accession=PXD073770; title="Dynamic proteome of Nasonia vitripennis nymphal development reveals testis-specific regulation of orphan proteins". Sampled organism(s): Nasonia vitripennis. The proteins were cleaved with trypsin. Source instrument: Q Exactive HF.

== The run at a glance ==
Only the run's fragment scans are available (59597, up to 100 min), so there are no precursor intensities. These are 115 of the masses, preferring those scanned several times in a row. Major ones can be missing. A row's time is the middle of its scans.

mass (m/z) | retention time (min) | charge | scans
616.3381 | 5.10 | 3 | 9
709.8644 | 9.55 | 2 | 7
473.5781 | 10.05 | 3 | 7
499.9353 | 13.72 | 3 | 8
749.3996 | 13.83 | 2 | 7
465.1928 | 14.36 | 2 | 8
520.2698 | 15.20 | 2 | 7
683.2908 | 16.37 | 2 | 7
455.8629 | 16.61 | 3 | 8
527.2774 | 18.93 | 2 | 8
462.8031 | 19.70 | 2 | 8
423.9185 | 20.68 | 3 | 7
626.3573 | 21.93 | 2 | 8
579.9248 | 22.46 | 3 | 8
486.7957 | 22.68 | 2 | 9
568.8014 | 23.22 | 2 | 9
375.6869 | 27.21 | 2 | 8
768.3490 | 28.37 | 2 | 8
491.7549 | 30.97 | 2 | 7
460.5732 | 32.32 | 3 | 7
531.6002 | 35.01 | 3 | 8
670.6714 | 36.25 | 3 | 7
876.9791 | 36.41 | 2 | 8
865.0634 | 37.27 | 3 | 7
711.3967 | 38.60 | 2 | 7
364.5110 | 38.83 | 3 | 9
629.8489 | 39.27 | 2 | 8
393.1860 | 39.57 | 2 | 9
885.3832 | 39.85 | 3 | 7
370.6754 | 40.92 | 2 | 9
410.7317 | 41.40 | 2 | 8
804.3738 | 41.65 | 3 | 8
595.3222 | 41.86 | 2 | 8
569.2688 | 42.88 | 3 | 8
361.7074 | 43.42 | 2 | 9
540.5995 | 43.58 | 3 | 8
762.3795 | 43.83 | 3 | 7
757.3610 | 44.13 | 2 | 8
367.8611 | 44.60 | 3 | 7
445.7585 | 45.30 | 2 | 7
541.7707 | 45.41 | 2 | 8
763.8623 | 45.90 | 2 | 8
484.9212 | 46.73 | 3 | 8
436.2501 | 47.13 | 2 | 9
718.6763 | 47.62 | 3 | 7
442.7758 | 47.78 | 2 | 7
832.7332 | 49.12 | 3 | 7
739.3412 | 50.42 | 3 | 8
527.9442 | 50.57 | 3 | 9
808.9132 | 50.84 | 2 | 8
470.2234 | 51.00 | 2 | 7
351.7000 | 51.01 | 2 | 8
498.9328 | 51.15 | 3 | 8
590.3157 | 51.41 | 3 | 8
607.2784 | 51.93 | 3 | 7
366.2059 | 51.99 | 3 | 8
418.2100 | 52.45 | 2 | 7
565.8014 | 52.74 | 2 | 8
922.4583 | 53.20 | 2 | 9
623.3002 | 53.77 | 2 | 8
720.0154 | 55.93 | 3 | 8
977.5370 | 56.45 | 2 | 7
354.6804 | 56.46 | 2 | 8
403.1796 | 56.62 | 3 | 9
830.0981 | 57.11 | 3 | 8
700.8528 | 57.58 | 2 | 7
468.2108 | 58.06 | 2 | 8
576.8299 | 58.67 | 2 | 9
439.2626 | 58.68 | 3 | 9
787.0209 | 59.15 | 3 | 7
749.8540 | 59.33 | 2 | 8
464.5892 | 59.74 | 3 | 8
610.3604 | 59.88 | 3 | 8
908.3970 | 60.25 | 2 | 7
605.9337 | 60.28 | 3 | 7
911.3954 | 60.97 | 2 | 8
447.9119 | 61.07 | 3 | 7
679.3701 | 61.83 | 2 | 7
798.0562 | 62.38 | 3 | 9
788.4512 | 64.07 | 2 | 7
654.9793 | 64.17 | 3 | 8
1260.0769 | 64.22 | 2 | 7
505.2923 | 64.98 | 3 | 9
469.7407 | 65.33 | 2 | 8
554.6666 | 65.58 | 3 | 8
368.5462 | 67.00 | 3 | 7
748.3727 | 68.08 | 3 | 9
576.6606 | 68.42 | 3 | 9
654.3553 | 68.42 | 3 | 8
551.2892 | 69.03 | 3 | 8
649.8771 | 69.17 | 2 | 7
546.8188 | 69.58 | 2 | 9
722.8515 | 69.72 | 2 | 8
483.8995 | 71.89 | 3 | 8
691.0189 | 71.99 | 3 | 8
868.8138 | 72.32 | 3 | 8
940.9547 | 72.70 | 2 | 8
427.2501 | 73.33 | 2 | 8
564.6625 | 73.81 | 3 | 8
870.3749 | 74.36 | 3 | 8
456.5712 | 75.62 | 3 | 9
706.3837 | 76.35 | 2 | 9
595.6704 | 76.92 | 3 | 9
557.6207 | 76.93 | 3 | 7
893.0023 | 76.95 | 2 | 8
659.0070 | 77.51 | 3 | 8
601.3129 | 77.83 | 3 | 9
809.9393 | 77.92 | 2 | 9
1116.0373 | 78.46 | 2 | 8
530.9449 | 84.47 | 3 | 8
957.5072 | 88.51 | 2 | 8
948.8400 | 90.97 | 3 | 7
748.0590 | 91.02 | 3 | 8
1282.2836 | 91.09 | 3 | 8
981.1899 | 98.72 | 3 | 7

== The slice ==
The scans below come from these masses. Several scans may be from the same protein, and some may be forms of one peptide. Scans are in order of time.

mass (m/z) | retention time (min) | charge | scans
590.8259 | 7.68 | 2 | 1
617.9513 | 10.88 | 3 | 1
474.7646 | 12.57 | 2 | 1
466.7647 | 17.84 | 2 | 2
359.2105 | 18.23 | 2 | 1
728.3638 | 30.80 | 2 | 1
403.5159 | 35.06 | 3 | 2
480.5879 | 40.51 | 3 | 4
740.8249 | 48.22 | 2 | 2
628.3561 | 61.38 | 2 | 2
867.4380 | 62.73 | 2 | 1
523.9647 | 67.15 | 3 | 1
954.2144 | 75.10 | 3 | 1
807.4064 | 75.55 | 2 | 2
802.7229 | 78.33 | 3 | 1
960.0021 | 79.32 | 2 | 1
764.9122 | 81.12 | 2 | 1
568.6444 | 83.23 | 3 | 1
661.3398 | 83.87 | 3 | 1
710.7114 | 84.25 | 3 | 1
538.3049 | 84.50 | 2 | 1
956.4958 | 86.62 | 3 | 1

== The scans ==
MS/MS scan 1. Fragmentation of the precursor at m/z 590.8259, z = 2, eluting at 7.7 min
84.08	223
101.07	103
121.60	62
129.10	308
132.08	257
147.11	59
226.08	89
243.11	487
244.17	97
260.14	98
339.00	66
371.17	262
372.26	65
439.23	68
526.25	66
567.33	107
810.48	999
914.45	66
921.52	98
Candidates, best first:
1. NQQPGGAGVKPK, probability 90%
Protein: Uncharacterized protein (100121988, A0A7M7ISY5)
Assigned peaks: 84.08 [Imm-K-NH3], 101.07 [Imm-Q], 129.10 [y1-H2O], 147.11 [y1], 226.08 [b2-NH3], 243.11 [b2], 244.17 [y2], 371.17 [b3], 372.26 [y3], 439.23 [int. PGGAGV], 810.48 [y9], 921.52 [y10-NH3]

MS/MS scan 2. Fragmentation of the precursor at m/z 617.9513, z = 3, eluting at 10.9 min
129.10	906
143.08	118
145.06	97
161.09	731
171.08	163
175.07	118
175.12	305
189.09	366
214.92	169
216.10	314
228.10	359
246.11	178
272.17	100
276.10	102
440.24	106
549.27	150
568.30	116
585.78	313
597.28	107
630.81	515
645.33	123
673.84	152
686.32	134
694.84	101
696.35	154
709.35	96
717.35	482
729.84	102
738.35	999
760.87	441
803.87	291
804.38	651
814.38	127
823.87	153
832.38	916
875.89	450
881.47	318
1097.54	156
Candidates, best first:
1. TSGMSQYSEGKQQQHR, probability 99%
Protein: Uncharacterized protein (100121988, A0A7M7ISY5)
Assigned peaks: 145.06 [int. SG], 161.09 [a2], 171.08 [b2-H2O], 175.12 [y1], 189.09 [b2], 216.10 [int. SQ], 228.10 [b3-H2O], 246.11 [b3], 276.10 [int. SGM], 440.24 [y3], 549.27 [y9^2+], 568.30 [y4], 630.81 [y10^2+], 686.32 [y11-NH3^2+], 694.84 [y11^2+], 696.35 [y5], 729.84 [y12-NH3^2+], 738.35 [y12^2+], 803.87 [y13^2+], 823.87 [y14-NH3^2+], 832.38 [y14^2+], 875.89 [y15^2+], 881.47 [y7], 1097.54 [y9]

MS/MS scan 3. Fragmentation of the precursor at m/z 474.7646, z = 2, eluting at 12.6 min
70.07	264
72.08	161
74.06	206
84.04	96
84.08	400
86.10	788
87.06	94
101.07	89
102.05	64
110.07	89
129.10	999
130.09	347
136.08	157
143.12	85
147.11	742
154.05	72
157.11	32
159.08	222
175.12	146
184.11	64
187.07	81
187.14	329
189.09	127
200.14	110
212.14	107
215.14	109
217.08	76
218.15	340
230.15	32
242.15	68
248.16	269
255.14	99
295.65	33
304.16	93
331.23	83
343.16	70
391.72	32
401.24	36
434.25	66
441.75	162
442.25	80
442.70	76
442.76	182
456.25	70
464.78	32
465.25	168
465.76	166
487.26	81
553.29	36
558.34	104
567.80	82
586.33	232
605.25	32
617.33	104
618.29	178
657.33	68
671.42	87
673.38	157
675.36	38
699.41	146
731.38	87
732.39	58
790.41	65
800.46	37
Candidates, best first:
1. M(ox)KDNIIAK, probability 98%
Protein: BRO1 domain-containing protein (A0A7M7QBR5)
Assigned peaks: 84.08 [Imm-K-NH3], 86.10 [Imm-L/I], 87.06 [Imm-N], 129.10 [y1-H2O], 130.09 [y1-NH3], 147.11 [y1], 200.14 [y2-H2O], 212.14 [b2-CH4SO], 218.15 [y2], 331.23 [y3], 343.16 [int. DNI], 401.24 [y7^2+], 442.76 [precursor-CH4SO^2+], 456.25 [int. DNII], 465.76 [precursor-H2O^2+], 618.29 [b5], 673.38 [y6], 731.38 [b6]

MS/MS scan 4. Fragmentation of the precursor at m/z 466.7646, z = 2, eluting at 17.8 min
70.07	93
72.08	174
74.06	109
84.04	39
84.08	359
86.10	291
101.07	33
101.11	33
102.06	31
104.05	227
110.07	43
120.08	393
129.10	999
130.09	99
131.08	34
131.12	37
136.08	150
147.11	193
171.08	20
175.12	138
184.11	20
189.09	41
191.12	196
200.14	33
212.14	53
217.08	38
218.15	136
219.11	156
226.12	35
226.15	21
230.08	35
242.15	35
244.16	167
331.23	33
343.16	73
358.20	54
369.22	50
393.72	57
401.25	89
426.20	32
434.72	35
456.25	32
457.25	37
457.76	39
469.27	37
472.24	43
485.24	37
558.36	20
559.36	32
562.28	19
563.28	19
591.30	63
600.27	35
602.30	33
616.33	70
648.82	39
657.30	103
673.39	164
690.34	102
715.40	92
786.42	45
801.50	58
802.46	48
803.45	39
Compared with scan 3, the neutral mass is about 16.00 Da lighter. Shared peaks include that scan's y1, y2, y3, y6 and y7^2+. Shifted by that mass: scan 3's b5 to 602.30.
Candidates, best first:
1. MKDNIIAK, probability 99%
Protein: BRO1 domain-containing protein (A0A7M7QBR5)
Assigned peaks: 84.08 [Imm-K-NH3], 86.10 [Imm-L/I], 101.11 [Imm-K], 104.05 [Imm-M], 129.10 [y1-H2O], 130.09 [y1-NH3], 147.11 [y1], 200.14 [y2-H2O], 218.15 [y2], 331.23 [y3], 343.16 [int. DNI], 393.72 [b7^2+], 401.25 [y7^2+], 456.25 [int. DNII], 457.76 [precursor-H2O^2+], 558.36 [y5], 602.30 [b5], 673.39 [y6], 786.42 [b7]

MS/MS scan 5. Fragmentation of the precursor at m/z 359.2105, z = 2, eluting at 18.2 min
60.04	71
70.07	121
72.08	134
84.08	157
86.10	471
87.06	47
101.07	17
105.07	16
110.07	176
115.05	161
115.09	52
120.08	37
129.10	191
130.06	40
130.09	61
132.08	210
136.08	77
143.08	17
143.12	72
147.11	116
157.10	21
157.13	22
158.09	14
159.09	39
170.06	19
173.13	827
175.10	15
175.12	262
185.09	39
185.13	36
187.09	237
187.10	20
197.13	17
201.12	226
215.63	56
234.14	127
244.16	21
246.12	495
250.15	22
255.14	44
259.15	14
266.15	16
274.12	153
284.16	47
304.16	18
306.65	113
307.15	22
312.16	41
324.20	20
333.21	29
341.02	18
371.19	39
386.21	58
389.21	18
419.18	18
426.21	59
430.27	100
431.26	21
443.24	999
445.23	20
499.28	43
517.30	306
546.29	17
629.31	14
Candidates, best first:
1. SLSPVSK, probability 99%
Protein: BRO1 domain-containing protein (A0A7M7QBR5)
Assigned peaks: 60.04 [a1], 70.07 [Imm-P], 72.08 [Imm-V], 84.08 [Imm-K-NH3], 86.10 [Imm-L/I], 129.10 [y1-H2O], 130.09 [y1-NH3], 147.11 [y1], 173.13 [a2], 201.12 [b2], 215.63 [y4^2+], 234.14 [y2], 250.15 [y5-H2O^2+], 259.15 [y5^2+], 266.15 [int. SPV-H2O], 284.16 [int. SPV], 333.21 [y3], 371.19 [int. SPVS], 430.27 [y4], 499.28 [y5-H2O], 517.30 [y5]

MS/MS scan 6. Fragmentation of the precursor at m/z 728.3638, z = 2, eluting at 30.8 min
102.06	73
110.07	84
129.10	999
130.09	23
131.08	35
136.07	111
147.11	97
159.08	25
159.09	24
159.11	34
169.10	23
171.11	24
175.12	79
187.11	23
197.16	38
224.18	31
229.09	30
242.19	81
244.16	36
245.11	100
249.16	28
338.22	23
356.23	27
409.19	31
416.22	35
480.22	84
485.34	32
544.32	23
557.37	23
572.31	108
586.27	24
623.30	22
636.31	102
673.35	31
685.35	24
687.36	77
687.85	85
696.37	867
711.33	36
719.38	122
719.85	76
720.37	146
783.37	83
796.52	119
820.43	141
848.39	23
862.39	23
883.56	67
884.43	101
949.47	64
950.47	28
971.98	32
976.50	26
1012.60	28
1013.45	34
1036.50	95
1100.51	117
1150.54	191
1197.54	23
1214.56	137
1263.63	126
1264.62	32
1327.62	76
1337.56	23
Candidates, best first:
1. KLNSETFGVASM(ox)R, probability 99%
Protein: Uncharacterized protein (100121988, A0A7M7ISY5)
Assigned peaks: 102.06 [Imm-E], 175.12 [y1], 224.18 [b2-H2O], 242.19 [b2], 338.22 [b3-H2O], 356.23 [b3], 409.19 [y3], 416.22 [y4-CH4SO], 480.22 [y4], 572.31 [b5], 636.31 [y6], 673.35 [b6], 696.37 [precursor-CH4SO^2+], 719.38 [precursor-H2O^2+], 719.85 [precursor-NH3^2+], 783.37 [y7], 820.43 [b7], 884.43 [y8], 949.47 [y9-CH4SO], 976.50 [b9], 1013.45 [y9], 1036.50 [y10-CH4SO], 1100.51 [y10], 1150.54 [y11-CH4SO], 1197.54 [y11-NH3], 1214.56 [y11], 1263.63 [y12-CH4SO], 1327.62 [y12]

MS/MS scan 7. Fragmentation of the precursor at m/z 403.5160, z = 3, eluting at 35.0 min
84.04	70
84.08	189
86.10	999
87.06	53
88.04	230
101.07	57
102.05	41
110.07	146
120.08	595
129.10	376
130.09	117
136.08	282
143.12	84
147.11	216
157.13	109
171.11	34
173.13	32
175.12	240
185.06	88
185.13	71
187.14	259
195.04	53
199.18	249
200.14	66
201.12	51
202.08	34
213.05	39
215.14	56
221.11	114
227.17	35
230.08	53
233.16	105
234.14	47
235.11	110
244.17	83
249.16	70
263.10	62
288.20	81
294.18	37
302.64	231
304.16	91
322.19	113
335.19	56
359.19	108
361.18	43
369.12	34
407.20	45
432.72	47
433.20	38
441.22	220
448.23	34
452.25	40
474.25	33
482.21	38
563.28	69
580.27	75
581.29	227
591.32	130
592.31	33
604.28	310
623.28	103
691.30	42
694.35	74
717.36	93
Candidates, best first:
1. DNDFIYHER, probability 99%
Protein: BRO1 domain-containing protein (A0A7M7QBR5)
Assigned peaks: 84.04 [Imm-E-H2O], 86.10 [Imm-L/I], 87.06 [Imm-N], 88.04 [a1], 102.05 [Imm-E], 110.07 [Imm-H], 120.08 [Imm-F], 136.08 [Imm-Y], 175.12 [y1], 202.08 [a2], 213.05 [b2-NH3], 221.11 [y3^2+], 230.08 [b2], 235.11 [int. DF-CO], 263.10 [int. DF], 302.64 [y4^2+], 304.16 [y2], 359.19 [y5^2+], 432.72 [y6^2+], 441.22 [y3], 604.28 [y4], 717.36 [y5]

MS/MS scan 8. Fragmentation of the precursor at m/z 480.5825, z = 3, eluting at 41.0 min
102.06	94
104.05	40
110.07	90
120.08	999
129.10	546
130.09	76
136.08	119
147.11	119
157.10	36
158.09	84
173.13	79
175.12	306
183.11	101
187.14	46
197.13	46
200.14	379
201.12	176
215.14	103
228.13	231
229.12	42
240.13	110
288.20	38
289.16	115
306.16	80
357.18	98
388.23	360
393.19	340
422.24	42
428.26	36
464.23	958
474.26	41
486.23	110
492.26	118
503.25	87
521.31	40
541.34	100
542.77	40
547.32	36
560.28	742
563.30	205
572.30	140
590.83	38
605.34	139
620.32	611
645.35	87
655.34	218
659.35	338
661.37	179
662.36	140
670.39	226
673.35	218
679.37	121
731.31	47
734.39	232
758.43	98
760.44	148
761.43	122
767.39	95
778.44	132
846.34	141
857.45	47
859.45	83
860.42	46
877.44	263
Relative to scan 6, the neutral mass is about 15.99 Da lighter. The peaks in common include that scan's b5, b6 and y1. Shifted by that mass: that scan's y3 to 393.19, y4 to 464.23, y6 to 620.32, y7 to 767.39.
Candidates, best first:
1. KLNSETFGVASMR, probability 99%
Protein: Uncharacterized protein (100121988, A0A7M7ISY5)
Assigned peaks: 102.06 [Imm-E], 104.05 [Imm-M], 120.08 [Imm-F], 129.10 [int. GV-CO], 157.10 [int. GV], 158.09 [y1-NH3], 175.12 [y1], 200.14 [int. LN-CO], 228.13 [int. LN], 306.16 [y2], 393.19 [y3], 464.23 [y4], 563.30 [y5], 572.30 [b5], 620.32 [y6], 655.34 [b6-H2O], 673.35 [b6], 767.39 [y7], 860.42 [b8-NH3], 877.44 [b8]
Likely interfering peptide: EKPPINVVGDVGGR [z=3] - 289.16 [y3], 388.23 [y4], 503.25 [y5], 560.28 [y6], 659.35 [y7], 679.37 [b6], 778.44 [b7]

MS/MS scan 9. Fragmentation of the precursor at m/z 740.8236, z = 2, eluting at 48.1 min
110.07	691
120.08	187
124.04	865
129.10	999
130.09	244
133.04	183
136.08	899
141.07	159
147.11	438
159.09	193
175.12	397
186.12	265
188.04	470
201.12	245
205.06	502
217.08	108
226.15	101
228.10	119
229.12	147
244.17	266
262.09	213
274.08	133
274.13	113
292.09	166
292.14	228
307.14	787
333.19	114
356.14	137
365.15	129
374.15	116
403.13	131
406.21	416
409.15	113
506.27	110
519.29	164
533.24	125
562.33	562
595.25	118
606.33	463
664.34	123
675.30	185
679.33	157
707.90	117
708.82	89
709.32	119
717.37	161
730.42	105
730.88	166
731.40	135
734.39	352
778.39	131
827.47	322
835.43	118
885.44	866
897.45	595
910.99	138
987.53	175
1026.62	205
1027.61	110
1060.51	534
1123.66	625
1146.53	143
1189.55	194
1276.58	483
Candidates, best first:
1. GM(ox)SEYYQSLVC(cam)K, probability 99%
Protein: BRO1 domain-containing protein (A0A7M7QBR5)
Assigned peaks: 129.10 [y1-H2O], 130.09 [y1-NH3], 133.04 [Imm-C(cam)], 136.08 [Imm-Y], 141.07 [b2-CH4SO], 147.11 [y1], 205.06 [b2], 228.10 [b3-CH4SO], 274.08 [b3-H2O], 292.09 [b3], 307.14 [y2], 403.13 [b4-H2O], 406.21 [y3], 519.29 [y4], 606.33 [y5], 708.82 [precursor-CH4SO^2+], 709.32 [precursor-CH4SO^2+ 13C], 734.39 [y6], 897.45 [y7], 1060.51 [y8], 1189.55 [y9], 1276.58 [y10]

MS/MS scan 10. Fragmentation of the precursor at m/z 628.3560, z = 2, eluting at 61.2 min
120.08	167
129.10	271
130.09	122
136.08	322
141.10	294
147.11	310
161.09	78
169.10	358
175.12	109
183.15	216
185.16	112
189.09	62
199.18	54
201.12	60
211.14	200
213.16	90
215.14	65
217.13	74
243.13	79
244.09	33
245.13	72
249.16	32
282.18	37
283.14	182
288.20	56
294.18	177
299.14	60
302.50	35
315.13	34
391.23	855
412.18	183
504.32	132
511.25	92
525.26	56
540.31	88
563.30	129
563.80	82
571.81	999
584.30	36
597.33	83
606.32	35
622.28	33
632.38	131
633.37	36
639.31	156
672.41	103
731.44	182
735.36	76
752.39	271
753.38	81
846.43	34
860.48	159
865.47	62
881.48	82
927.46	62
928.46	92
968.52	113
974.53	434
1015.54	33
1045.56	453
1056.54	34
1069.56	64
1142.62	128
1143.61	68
Candidates, best first:
1. IPANEVQIPFK, probability 99%
Protein: BRO1 domain-containing protein (A0A7M7QBR5)
Assigned peaks: 120.08 [Imm-F], 129.10 [y1-H2O], 130.09 [y1-NH3], 141.10 [int. PA-CO], 147.11 [y1], 169.10 [int. PA], 183.15 [a2], 211.14 [b2], 217.13 [int. PF-CO], 244.09 [int. NE], 245.13 [int. PF], 282.18 [b3], 283.14 [int. PAN], 294.18 [y2], 315.13 [int. ANE], 391.23 [y3], 412.18 [int. PANE], 504.32 [y4], 511.25 [int. PANEV], 525.26 [b5], 563.30 [y10-NH3^2+], 571.81 [y10^2+], 606.32 [b6-H2O], 632.38 [y5], 639.31 [int. PANEVQ], 731.44 [y6], 735.36 [b7-NH3], 752.39 [b7], 860.48 [y7], 865.47 [b8], 974.53 [y8], 1045.56 [y9], 1142.62 [y10]

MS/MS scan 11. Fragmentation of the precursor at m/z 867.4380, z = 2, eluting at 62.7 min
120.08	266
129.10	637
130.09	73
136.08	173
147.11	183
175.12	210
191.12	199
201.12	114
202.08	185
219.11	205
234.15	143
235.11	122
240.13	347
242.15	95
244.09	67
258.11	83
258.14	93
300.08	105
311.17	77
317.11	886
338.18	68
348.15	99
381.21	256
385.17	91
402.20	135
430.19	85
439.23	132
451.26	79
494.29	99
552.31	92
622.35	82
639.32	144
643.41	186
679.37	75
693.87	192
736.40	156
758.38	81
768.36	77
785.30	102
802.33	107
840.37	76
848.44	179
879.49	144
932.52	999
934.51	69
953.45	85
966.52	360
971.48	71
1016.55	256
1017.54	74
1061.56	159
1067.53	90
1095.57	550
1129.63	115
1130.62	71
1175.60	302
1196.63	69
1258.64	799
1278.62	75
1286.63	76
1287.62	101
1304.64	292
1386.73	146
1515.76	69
Candidates, best first:
1. AFEKYESSLEVIYR, probability 99%
Protein: BRO1 domain-containing protein (A0A7M7QBR5)
Assigned peaks: 120.08 [Imm-F], 136.08 [Imm-Y], 175.12 [y1], 191.12 [a2], 219.11 [b2], 338.18 [y2], 348.15 [b3], 451.26 [y3], 639.32 [b5], 679.37 [y5], 693.87 [y11^2+], 758.38 [y12^2+], 768.36 [b6], 879.49 [y7], 966.52 [y8], 1095.57 [y9], 1258.64 [y10], 1386.73 [y11], 1515.76 [y12]
Likely interfering peptide: SNDIENEPVNQIFSK [z=2] - 147.11 [y1], 202.08 [b2], 234.15 [y2], 317.11 [b3], 381.21 [y3], 430.19 [b4], 494.29 [y4], 736.40 [y6], 802.33 [b7], 932.52 [y8], 1061.56 [y9], 1175.60 [y10], 1304.64 [y11]

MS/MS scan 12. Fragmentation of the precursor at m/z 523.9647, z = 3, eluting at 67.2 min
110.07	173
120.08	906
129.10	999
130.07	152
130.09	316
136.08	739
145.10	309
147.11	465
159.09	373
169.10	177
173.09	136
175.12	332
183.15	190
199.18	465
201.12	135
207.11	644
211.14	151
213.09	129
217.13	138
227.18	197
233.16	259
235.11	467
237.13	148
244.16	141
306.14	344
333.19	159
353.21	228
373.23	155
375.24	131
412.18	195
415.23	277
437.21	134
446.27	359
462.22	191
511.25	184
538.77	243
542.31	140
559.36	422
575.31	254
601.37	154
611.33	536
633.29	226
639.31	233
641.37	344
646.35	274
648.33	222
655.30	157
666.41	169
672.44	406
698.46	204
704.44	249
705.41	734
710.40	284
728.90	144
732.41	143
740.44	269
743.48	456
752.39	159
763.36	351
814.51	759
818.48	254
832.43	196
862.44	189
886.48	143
Against scan 10, the neutral mass is about 314.17 Da heavier. The peaks in common include scan 10's b2, b7 and y1. Shifted by that mass, divided by the ion's charge: scan 10's y3 to 705.41 (y5 here), y4 to 818.48 (y6 here), y10^2+ to 728.90 (y12^2+ here).
Candidates, best first:
1. IPANEVQIPFKWK, probability 99%
Protein: BRO1 domain-containing protein (A0A7M7QBR5)
Assigned peaks: 120.08 [Imm-F], 129.10 [y1-H2O], 130.09 [y1-NH3], 147.11 [y1], 159.09 [Imm-W], 183.15 [a2], 211.14 [b2], 333.19 [y2], 353.21 [y5^2+], 373.23 [int. PFK], 412.18 [int. PANE], 511.25 [int. PANEV], 639.31 [int. PANEVQ], 705.41 [y5], 728.90 [y12^2+], 752.39 [b7], 818.48 [y6]
Likely interfering peptide: HVVFGAVVDGMDVVK [z=3] - 237.13 [b2], 611.33 [b6], 710.40 [b7], 763.36 [y7], 862.44 [y8]

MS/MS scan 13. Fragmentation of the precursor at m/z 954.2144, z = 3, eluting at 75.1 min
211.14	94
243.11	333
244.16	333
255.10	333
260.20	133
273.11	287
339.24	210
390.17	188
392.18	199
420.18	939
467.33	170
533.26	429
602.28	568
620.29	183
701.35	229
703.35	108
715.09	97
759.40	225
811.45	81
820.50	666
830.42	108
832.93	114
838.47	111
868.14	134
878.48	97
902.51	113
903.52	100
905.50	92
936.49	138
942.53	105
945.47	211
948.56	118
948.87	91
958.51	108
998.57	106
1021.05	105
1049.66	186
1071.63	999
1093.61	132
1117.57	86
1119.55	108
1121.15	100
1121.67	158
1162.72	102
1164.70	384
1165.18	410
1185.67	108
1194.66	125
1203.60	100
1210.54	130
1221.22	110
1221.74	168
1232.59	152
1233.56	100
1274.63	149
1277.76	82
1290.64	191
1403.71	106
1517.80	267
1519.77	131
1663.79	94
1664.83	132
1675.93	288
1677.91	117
Candidates, best first:
1. (ac)-TEFISVPLKKPSDVDITKPLHNVIK, probability 99%
Protein: BRO1 domain-containing protein (A0A7M7QBR5)
Assigned peaks: 211.14 [int. PL], 255.10 [b2-H2O], 260.20 [y2], 273.11 [b2], 339.24 [int. PLK], 392.18 [a3], 420.18 [b3], 467.33 [int. PLKK], 533.26 [b4], 602.28 [b5-H2O], 620.29 [b5], 701.35 [b6-H2O], 820.50 [y7], 838.47 [y15^2+], 902.51 [y16^2+], 1021.05 [b18^2+], 1049.66 [y9], 1071.63 [y19^2+], 1121.15 [y20^2+], 1162.72 [y10], 1164.70 [y21^2+], 1185.67 [b10], 1194.66 [b21^2+], 1221.22 [y22^2+], 1277.76 [y11], 1675.93 [y15]

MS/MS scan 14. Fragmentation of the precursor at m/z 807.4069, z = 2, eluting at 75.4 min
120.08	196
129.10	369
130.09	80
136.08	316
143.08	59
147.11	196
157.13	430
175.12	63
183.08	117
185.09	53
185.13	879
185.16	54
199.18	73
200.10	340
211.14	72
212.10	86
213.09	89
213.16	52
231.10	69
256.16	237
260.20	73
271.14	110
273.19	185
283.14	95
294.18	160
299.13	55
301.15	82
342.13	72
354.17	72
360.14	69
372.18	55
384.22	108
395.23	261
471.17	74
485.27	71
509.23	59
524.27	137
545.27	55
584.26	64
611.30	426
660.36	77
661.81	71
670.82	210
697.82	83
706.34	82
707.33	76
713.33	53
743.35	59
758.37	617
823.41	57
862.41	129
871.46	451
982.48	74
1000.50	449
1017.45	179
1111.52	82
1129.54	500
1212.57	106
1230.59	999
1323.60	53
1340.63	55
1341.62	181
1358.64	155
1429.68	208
Candidates, best first:
1. LAAQTEELFSETFK, probability 99%
Protein: BRO1 domain-containing protein (A0A7M7QBR5)
Assigned peaks: 120.08 [Imm-F], 129.10 [y1-H2O], 130.09 [y1-NH3], 143.08 [int. AA], 147.11 [y1], 157.13 [a2], 185.13 [b2], 200.10 [int. AQ], 213.09 [int. TE-H2O], 231.10 [int. TE], 256.16 [b3], 271.14 [int. AAQ], 283.14 [int. AQT-H2O], 294.18 [y2], 301.15 [int. AQT], 342.13 [int. TEE-H2O], 360.14 [int. TEE], 372.18 [int. AAQT], 384.22 [b4], 395.23 [y3], 485.27 [b5], 524.27 [y4], 611.30 [y5], 670.82 [y11-H2O^2+], 706.34 [y12-H2O^2+], 743.35 [b7], 758.37 [y6], 871.46 [y7], 982.48 [y8-H2O], 1000.50 [y8], 1111.52 [y9-H2O], 1129.54 [y9], 1212.57 [y10-H2O], 1230.59 [y10], 1340.63 [y11-H2O], 1341.62 [y11-NH3], 1358.64 [y11], 1429.68 [y12]

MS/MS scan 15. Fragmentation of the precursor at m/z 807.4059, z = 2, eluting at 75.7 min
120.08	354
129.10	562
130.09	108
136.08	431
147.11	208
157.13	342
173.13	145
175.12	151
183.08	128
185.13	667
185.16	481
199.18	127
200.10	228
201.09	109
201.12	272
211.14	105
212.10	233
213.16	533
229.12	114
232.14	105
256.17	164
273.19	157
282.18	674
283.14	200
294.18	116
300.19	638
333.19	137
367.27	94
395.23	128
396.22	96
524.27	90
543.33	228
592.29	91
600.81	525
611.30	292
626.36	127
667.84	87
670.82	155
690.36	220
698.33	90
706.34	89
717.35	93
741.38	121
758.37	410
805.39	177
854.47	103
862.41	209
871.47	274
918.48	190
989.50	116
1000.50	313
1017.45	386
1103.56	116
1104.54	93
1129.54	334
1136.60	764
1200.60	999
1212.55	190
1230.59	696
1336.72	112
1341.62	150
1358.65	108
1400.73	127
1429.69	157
Same precursor as scan 14 and at about the same time. The peaks in common include scan 14's y4, y5, y6, y8, y9, y10, y11 and y12.
Candidates, best first:
1. LAAQTEELFSETFK, probability 99%
Protein: BRO1 domain-containing protein (A0A7M7QBR5)
Assigned peaks: 120.08 [Imm-F], 129.10 [y1-H2O], 130.09 [y1-NH3], 147.11 [y1], 157.13 [a2], 185.13 [b2], 256.17 [b3], 294.18 [y2], 395.23 [y3], 524.27 [y4], 611.30 [y5], 670.82 [y11-H2O^2+], 706.34 [y12-H2O^2+], 758.37 [y6], 1000.50 [y8], 1129.54 [y9], 1230.59 [y10], 1341.62 [y11-NH3], 1358.65 [y11], 1429.69 [y12]
Likely interfering peptide: LVSLPNALDM(ox)PLTGR [z=2] - 175.12 [y1], 213.16 [b2], 232.14 [y2], 300.19 [b3], 333.19 [y3], 543.33 [y5], 690.36 [y6], 805.39 [y7], 918.48 [y8], 1200.60 [y11]

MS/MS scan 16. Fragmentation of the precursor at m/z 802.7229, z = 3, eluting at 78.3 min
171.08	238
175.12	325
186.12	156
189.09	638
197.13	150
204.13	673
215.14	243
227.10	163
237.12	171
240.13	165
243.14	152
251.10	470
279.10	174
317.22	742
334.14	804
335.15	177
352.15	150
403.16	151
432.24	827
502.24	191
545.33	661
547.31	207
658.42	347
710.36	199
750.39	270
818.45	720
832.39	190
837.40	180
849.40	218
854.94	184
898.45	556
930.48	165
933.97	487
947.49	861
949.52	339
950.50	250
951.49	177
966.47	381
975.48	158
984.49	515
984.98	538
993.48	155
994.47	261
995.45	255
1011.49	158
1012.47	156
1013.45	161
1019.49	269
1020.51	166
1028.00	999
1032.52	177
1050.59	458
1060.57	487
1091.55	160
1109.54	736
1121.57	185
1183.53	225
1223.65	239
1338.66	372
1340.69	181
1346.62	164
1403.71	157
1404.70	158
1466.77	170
Candidates, best first:
1. STYSTASNQKDYLEC(cam)IIDLGK, probability 99%
Protein: BRO1 domain-containing protein (A0A7M7QBR5)
Assigned peaks: 171.08 [b2-H2O], 186.12 [y2-H2O], 189.09 [b2], 204.13 [y2], 215.14 [int. LE-CO], 243.14 [int. LE], 251.10 [int. YS], 279.10 [int. DY], 317.22 [y3], 334.14 [b3-H2O], 352.15 [b3], 403.16 [int. LEC(cam)], 432.24 [y4], 502.24 [int. C(cam)IID], 545.33 [y5], 658.42 [y6], 818.45 [y7], 854.94 [y14^2+], 898.45 [y15^2+], 933.97 [y16^2+], 947.49 [y8], 975.48 [y17-H2O^2+], 984.49 [y17^2+], 1019.49 [y18-NH3^2+], 1028.00 [y18^2+], 1060.57 [y9], 1109.54 [y19^2+], 1183.53 [b11], 1223.65 [y10], 1338.66 [y11], 1466.77 [y12]

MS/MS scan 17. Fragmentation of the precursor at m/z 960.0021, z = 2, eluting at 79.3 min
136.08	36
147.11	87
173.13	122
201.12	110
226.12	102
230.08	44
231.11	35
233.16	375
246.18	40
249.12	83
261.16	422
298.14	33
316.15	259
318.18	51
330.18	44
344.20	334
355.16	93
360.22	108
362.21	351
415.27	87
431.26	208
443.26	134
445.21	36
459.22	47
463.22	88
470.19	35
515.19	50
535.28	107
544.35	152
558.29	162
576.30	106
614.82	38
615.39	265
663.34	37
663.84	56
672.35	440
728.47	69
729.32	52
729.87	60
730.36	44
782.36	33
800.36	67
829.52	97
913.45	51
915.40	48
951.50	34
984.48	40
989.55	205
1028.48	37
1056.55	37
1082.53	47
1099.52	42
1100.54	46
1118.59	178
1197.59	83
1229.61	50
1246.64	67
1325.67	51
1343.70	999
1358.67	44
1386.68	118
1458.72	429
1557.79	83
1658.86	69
Candidates, best first:
1. LFTVDPQEC(cam)TIALANVK, probability 99%
Protein: Uncharacterized protein (100121988, A0A7M7ISY5)
Assigned peaks: 147.11 [y1], 173.13 [int. TV-CO], 201.12 [int. TV], 226.12 [int. PQ], 231.11 [int. FT-H2O], 233.16 [a2], 246.18 [y2], 249.12 [int. FT], 261.16 [b2], 298.14 [int. TVD-H2O], 316.15 [int. TVD], 344.20 [b3-H2O], 355.16 [int. PQE], 360.22 [y3], 362.21 [b3], 431.26 [y4], 443.26 [b4-H2O], 463.22 [int. FTVD], 470.19 [int. DPQE], 515.19 [int. PQEC(cam)], 544.35 [y5], 558.29 [b5-H2O], 576.30 [b5], 614.82 [y11-H2O^2+], 615.39 [y6], 663.34 [y12-H2O^2+], 663.84 [y12-NH3^2+], 672.35 [y12^2+], 728.47 [y7], 729.32 [int. PQEC(cam)TI], 729.87 [y13^2+], 829.52 [y8], 989.55 [y9], 1118.59 [y10], 1229.61 [y11-NH3], 1246.64 [y11], 1343.70 [y12], 1458.72 [y13], 1557.79 [y14]

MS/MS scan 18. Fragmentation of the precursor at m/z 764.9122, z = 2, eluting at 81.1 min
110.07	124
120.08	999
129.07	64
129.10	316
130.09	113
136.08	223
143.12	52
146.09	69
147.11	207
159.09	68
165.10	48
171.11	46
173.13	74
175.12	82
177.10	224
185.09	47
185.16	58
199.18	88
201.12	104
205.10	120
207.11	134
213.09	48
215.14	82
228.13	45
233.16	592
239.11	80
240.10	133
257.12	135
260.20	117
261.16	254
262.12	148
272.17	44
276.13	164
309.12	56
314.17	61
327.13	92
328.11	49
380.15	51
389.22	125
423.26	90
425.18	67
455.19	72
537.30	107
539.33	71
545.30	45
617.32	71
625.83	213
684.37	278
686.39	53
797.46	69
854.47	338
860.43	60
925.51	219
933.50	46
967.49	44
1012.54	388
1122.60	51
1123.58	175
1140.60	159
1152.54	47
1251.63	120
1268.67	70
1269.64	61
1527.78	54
Candidates, best first:
1. LFQQSAGIFNYLK, probability 99%
Protein: BRO1 domain-containing protein (A0A7M7QBR5)
Assigned peaks: 120.08 [Imm-F], 129.07 [int. AG], 129.10 [y1-H2O], 130.09 [y1-NH3], 136.08 [Imm-Y], 143.12 [int. GI-CO], 147.11 [y1], 171.11 [int. GI], 233.16 [a2], 257.12 [int. QQ], 260.20 [y2], 261.16 [b2], 262.12 [int. FN], 276.13 [int. FQ], 389.22 [b3], 423.26 [y3], 425.18 [int. FNY], 537.30 [y4], 625.83 [y11-H2O^2+], 684.37 [y5], 797.46 [y6], 854.47 [y7], 925.51 [y8], 1012.54 [y9], 1122.60 [y10-H2O], 1123.58 [y10-NH3], 1140.60 [y10], 1268.67 [y11]

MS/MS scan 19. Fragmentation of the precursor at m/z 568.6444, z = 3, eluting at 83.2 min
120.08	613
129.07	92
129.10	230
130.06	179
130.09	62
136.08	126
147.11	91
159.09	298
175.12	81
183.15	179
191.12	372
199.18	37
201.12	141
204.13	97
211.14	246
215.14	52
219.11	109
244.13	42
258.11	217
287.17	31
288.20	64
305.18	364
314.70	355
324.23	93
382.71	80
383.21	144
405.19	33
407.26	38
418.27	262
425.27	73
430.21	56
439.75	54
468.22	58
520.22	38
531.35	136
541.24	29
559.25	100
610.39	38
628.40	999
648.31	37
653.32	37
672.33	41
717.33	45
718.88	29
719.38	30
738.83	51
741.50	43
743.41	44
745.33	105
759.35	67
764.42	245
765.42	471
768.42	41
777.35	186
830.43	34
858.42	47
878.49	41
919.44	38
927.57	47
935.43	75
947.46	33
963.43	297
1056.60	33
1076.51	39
Candidates, best first:
1. AFWDKEWIPLITGK, probability 99%
Protein: BRO1 domain-containing protein (A0A7M7QBR5)
Assigned peaks: 120.08 [Imm-F], 129.10 [y1-H2O], 130.09 [y1-NH3], 147.11 [y1], 159.09 [Imm-W], 183.15 [int. IP-CO], 191.12 [a2], 201.12 [y4-NH3^2+], 204.13 [y2], 211.14 [int. IP], 215.14 [int. IT], 219.11 [b2], 244.13 [int. DK], 287.17 [y3-H2O], 305.18 [y3], 314.70 [y6^2+], 324.23 [int. IPL], 405.19 [b3], 418.27 [y4], 425.27 [int. PLIT], 430.21 [int. WDK], 520.22 [b4], 531.35 [y5], 559.25 [int. WDKE], 610.39 [y6-H2O], 628.40 [y6], 648.31 [b5], 743.41 [y12^2+], 759.35 [b6-H2O], 777.35 [b6], 927.57 [y8], 935.43 [a7], 963.43 [b7], 1056.60 [y9]

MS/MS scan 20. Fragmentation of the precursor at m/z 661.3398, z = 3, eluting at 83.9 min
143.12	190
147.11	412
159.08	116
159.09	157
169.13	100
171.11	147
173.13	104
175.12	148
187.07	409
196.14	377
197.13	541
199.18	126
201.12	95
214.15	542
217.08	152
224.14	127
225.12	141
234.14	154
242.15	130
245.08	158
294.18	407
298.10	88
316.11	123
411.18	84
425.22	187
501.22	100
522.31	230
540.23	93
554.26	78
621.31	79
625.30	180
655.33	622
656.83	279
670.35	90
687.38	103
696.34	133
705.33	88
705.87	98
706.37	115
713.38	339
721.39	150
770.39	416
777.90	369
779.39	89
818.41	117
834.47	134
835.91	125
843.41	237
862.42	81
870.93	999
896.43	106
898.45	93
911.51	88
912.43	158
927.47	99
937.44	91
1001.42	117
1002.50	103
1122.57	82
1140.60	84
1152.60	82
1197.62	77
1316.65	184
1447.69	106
Candidates, best first:
1. QIGEEIARLEFAAEMFK, probability 99%
Protein: BRO1 domain-containing protein (A0A7M7QBR5)
Assigned peaks: 143.12 [int. IG-CO], 147.11 [y1], 159.08 [int. GE-CO], 171.11 [int. IG], 187.07 [int. GE], 214.15 [a2], 224.14 [b2-H2O], 225.12 [b2-NH3], 242.15 [b2], 294.18 [y2], 298.10 [int. GEE-H2O], 316.11 [int. GEE], 411.18 [b4-NH3], 425.22 [y3], 540.23 [b5-NH3], 554.26 [y4], 621.31 [y10^2+], 625.30 [y5], 655.33 [precursor-H2O^3+], 656.83 [y11^2+], 670.35 [b6], 696.34 [y6], 705.87 [b13-H2O^2+], 713.38 [y12^2+], 770.39 [b14-H2O^2+], 777.90 [y13^2+], 779.39 [b14^2+], 835.91 [b15-H2O^2+], 843.41 [y7], 862.42 [y15-NH3^2+], 870.93 [y15^2+], 927.47 [y16^2+], 1122.57 [b10-NH3]

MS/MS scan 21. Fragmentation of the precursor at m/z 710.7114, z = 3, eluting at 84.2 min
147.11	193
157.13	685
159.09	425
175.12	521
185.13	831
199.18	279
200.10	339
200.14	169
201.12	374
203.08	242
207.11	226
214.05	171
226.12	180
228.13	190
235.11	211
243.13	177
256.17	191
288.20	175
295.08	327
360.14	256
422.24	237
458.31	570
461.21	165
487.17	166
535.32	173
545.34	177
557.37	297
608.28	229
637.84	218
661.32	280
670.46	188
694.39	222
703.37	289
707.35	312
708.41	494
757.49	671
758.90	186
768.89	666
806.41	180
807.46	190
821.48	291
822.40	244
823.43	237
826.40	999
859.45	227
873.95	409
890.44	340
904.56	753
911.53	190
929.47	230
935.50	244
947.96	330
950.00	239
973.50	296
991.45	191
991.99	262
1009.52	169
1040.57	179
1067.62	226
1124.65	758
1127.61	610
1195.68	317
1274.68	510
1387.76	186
Compared with scan 14, the neutral mass is about 516.31 Da heavier. Shared peaks include scan 14's b2, b3 and y1. Moved by the same mass: that scan's y3 to 911.53 (y7 here), y4 to 1040.57 (y8 here), y5 to 1127.61 (y9 here), y6 to 1274.68 (y10 here), y7 to 1387.76 (y11 here).
Candidates, best first:
1. LAAQTEELFSETFKLFQK, probability 99%
Protein: BRO1 domain-containing protein (A0A7M7QBR5)
Assigned peaks: 147.11 [y1], 157.13 [a2], 185.13 [b2], 256.17 [b3], 360.14 [int. TEE], 422.24 [y3], 535.32 [y4], 637.84 [y10^2+], 694.39 [y11^2+], 758.90 [y12^2+], 823.43 [y13^2+], 873.95 [y14^2+], 911.53 [y7], 929.47 [y15-NH3^2+], 973.50 [y16^2+], 1040.57 [y8], 1127.61 [y9], 1274.68 [y10], 1387.76 [y11]
Likely interfering peptide: M(ox)M(ox)GYFSLVGLLR [z=2] - 175.12 [y1], 288.20 [y2], 295.08 [b2], 458.31 [y4], 557.37 [y5], 670.46 [y6], 757.49 [y7], 904.56 [y8], 1067.62 [y9], 1124.65 [y10]

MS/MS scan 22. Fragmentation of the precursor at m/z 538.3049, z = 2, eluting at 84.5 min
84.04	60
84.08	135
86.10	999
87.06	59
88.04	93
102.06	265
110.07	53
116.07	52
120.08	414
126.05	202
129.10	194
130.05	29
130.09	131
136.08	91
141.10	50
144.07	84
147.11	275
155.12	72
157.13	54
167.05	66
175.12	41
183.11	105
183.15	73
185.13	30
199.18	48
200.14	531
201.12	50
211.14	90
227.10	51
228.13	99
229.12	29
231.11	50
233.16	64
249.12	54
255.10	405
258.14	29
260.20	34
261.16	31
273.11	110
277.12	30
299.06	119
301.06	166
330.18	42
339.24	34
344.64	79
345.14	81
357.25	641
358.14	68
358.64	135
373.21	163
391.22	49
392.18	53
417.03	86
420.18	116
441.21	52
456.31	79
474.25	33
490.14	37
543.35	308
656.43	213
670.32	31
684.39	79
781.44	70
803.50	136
Against scan 13, this peptide measures about 1785.03 Da lighter. Recurring here: scan 13's b2, b3 and y2.
Candidates, best first:
1. (ac)-TEFISVPLK, probability 99%
Protein: BRO1 domain-containing protein (A0A7M7QBR5)
Assigned peaks: 84.04 [Imm-E-H2O], 84.08 [Imm-K-NH3], 86.10 [Imm-L/I], 102.06 [Imm-E], 116.07 [a1], 120.08 [Imm-F], 129.10 [y1-H2O], 130.09 [y1-NH3], 144.07 [b1], 147.11 [y1], 183.11 [int. IS-H2O], 183.15 [int. PL-CO], 201.12 [int. IS], 211.14 [int. PL], 233.16 [int. FI-CO], 249.12 [int. EF-CO], 255.10 [b2-H2O], 260.20 [y2], 261.16 [int. FI], 273.11 [b2], 277.12 [int. EF], 339.24 [y3-H2O], 357.25 [y3], 392.18 [a3], 420.18 [b3], 456.31 [y4], 543.35 [y5], 656.43 [y6], 803.50 [y7]

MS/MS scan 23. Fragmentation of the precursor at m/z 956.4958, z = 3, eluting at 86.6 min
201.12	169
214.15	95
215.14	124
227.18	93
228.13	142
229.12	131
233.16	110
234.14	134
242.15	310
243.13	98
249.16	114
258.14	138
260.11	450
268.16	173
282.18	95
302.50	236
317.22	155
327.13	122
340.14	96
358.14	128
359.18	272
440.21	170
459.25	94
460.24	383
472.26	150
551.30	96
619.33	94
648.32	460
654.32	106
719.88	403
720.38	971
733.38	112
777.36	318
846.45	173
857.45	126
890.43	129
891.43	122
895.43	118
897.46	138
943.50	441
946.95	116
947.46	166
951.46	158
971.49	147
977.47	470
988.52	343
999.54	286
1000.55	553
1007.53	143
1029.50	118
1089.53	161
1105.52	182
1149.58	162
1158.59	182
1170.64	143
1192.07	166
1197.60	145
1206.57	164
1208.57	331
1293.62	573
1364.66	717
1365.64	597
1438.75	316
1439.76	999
Candidates, best first:
1. VC(cam)VLFNIAALQSSVASTQSLESDEGLK selected as M+1, probability 98%
Protein: BRO1 domain-containing protein (A0A7M7QBR5)
Assigned peaks: 258.14 [int. SVA], 260.11 [b2], 317.22 [y3], 359.18 [b3], 472.26 [b4], 619.33 [b5], 648.32 [y6], 733.38 [b6], 777.36 [y7], 846.45 [b7], 890.43 [y8], 971.49 [b9-NH3], 977.47 [y9], 988.52 [b9], 1105.52 [y10], 1206.57 [y11], 1293.62 [y12], 1364.66 [y13]

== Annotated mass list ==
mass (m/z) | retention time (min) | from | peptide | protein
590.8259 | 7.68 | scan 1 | NQQPGGAGVKPK | Uncharacterized protein (A0A7M7ISY5)
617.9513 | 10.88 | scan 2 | TSGMSQYSEGKQQQHR | Uncharacterized protein (A0A7M7ISY5)
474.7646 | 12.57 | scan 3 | M(ox)KDNIIAK | BRO1 domain-containing protein (A0A7M7QBR5)
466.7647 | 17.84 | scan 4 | MKDNIIAK | BRO1 domain-containing protein (A0A7M7QBR5)
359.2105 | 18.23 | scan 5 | SLSPVSK | BRO1 domain-containing protein (A0A7M7QBR5)
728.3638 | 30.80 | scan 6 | KLNSETFGVASM(ox)R | Uncharacterized protein (A0A7M7ISY5)
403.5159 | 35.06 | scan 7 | DNDFIYHER | BRO1 domain-containing protein (A0A7M7QBR5)
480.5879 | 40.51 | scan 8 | KLNSETFGVASMR | Uncharacterized protein (A0A7M7ISY5)
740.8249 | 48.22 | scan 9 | GM(ox)SEYYQSLVC(cam)K | BRO1 domain-containing protein (A0A7M7QBR5)
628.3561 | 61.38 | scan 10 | IPANEVQIPFK | BRO1 domain-containing protein (A0A7M7QBR5)
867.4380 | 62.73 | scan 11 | AFEKYESSLEVIYR | BRO1 domain-containing protein (A0A7M7QBR5)
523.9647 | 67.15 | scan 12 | IPANEVQIPFKWK | BRO1 domain-containing protein (A0A7M7QBR5)
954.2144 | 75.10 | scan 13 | (ac)-TEFISVPLKKPSDVDITKPLHNVIK | BRO1 domain-containing protein (A0A7M7QBR5)
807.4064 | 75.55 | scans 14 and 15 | LAAQTEELFSETFK | BRO1 domain-containing protein (A0A7M7QBR5)
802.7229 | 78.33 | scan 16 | STYSTASNQKDYLEC(cam)IIDLGK | BRO1 domain-containing protein (A0A7M7QBR5)
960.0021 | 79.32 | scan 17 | LFTVDPQEC(cam)TIALANVK | Uncharacterized protein (A0A7M7ISY5)
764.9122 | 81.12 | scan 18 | LFQQSAGIFNYLK | BRO1 domain-containing protein (A0A7M7QBR5)
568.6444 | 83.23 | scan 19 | AFWDKEWIPLITGK | BRO1 domain-containing protein (A0A7M7QBR5)
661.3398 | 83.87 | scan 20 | QIGEEIARLEFAAEMFK | BRO1 domain-containing protein (A0A7M7QBR5)
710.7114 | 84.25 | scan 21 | LAAQTEELFSETFKLFQK | BRO1 domain-containing protein (A0A7M7QBR5)
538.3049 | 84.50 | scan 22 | (ac)-TEFISVPLK | BRO1 domain-containing protein (A0A7M7QBR5)
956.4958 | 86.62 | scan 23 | VC(cam)VLFNIAALQSSVASTQSLESDEGLK selected as M+1 | BRO1 domain-containing protein (A0A7M7QBR5)

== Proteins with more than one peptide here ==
- Scans 1, 2, 6, 8 and 17: 4 peptides of Uncharacterized protein (100121988, A0A7M7ISY5). These scans cover residues 26-42, 259-274, 346-357 and 451-463 of its 570 residues.
- Scans 3, 4, 5, 7, 9, 10, 11, 12, 13, 14, 15, 16, 18, 19, 20, 21, 22 and 23: 16 peptides of BRO1 domain-containing protein (A0A7M7QBR5). These scans cover residues 2-47, 56-69, 81-93, 117-143, 148-160, 204-229, 234-247, 253-264, 268-284, 313-321 and 327-333 of its 809 residues.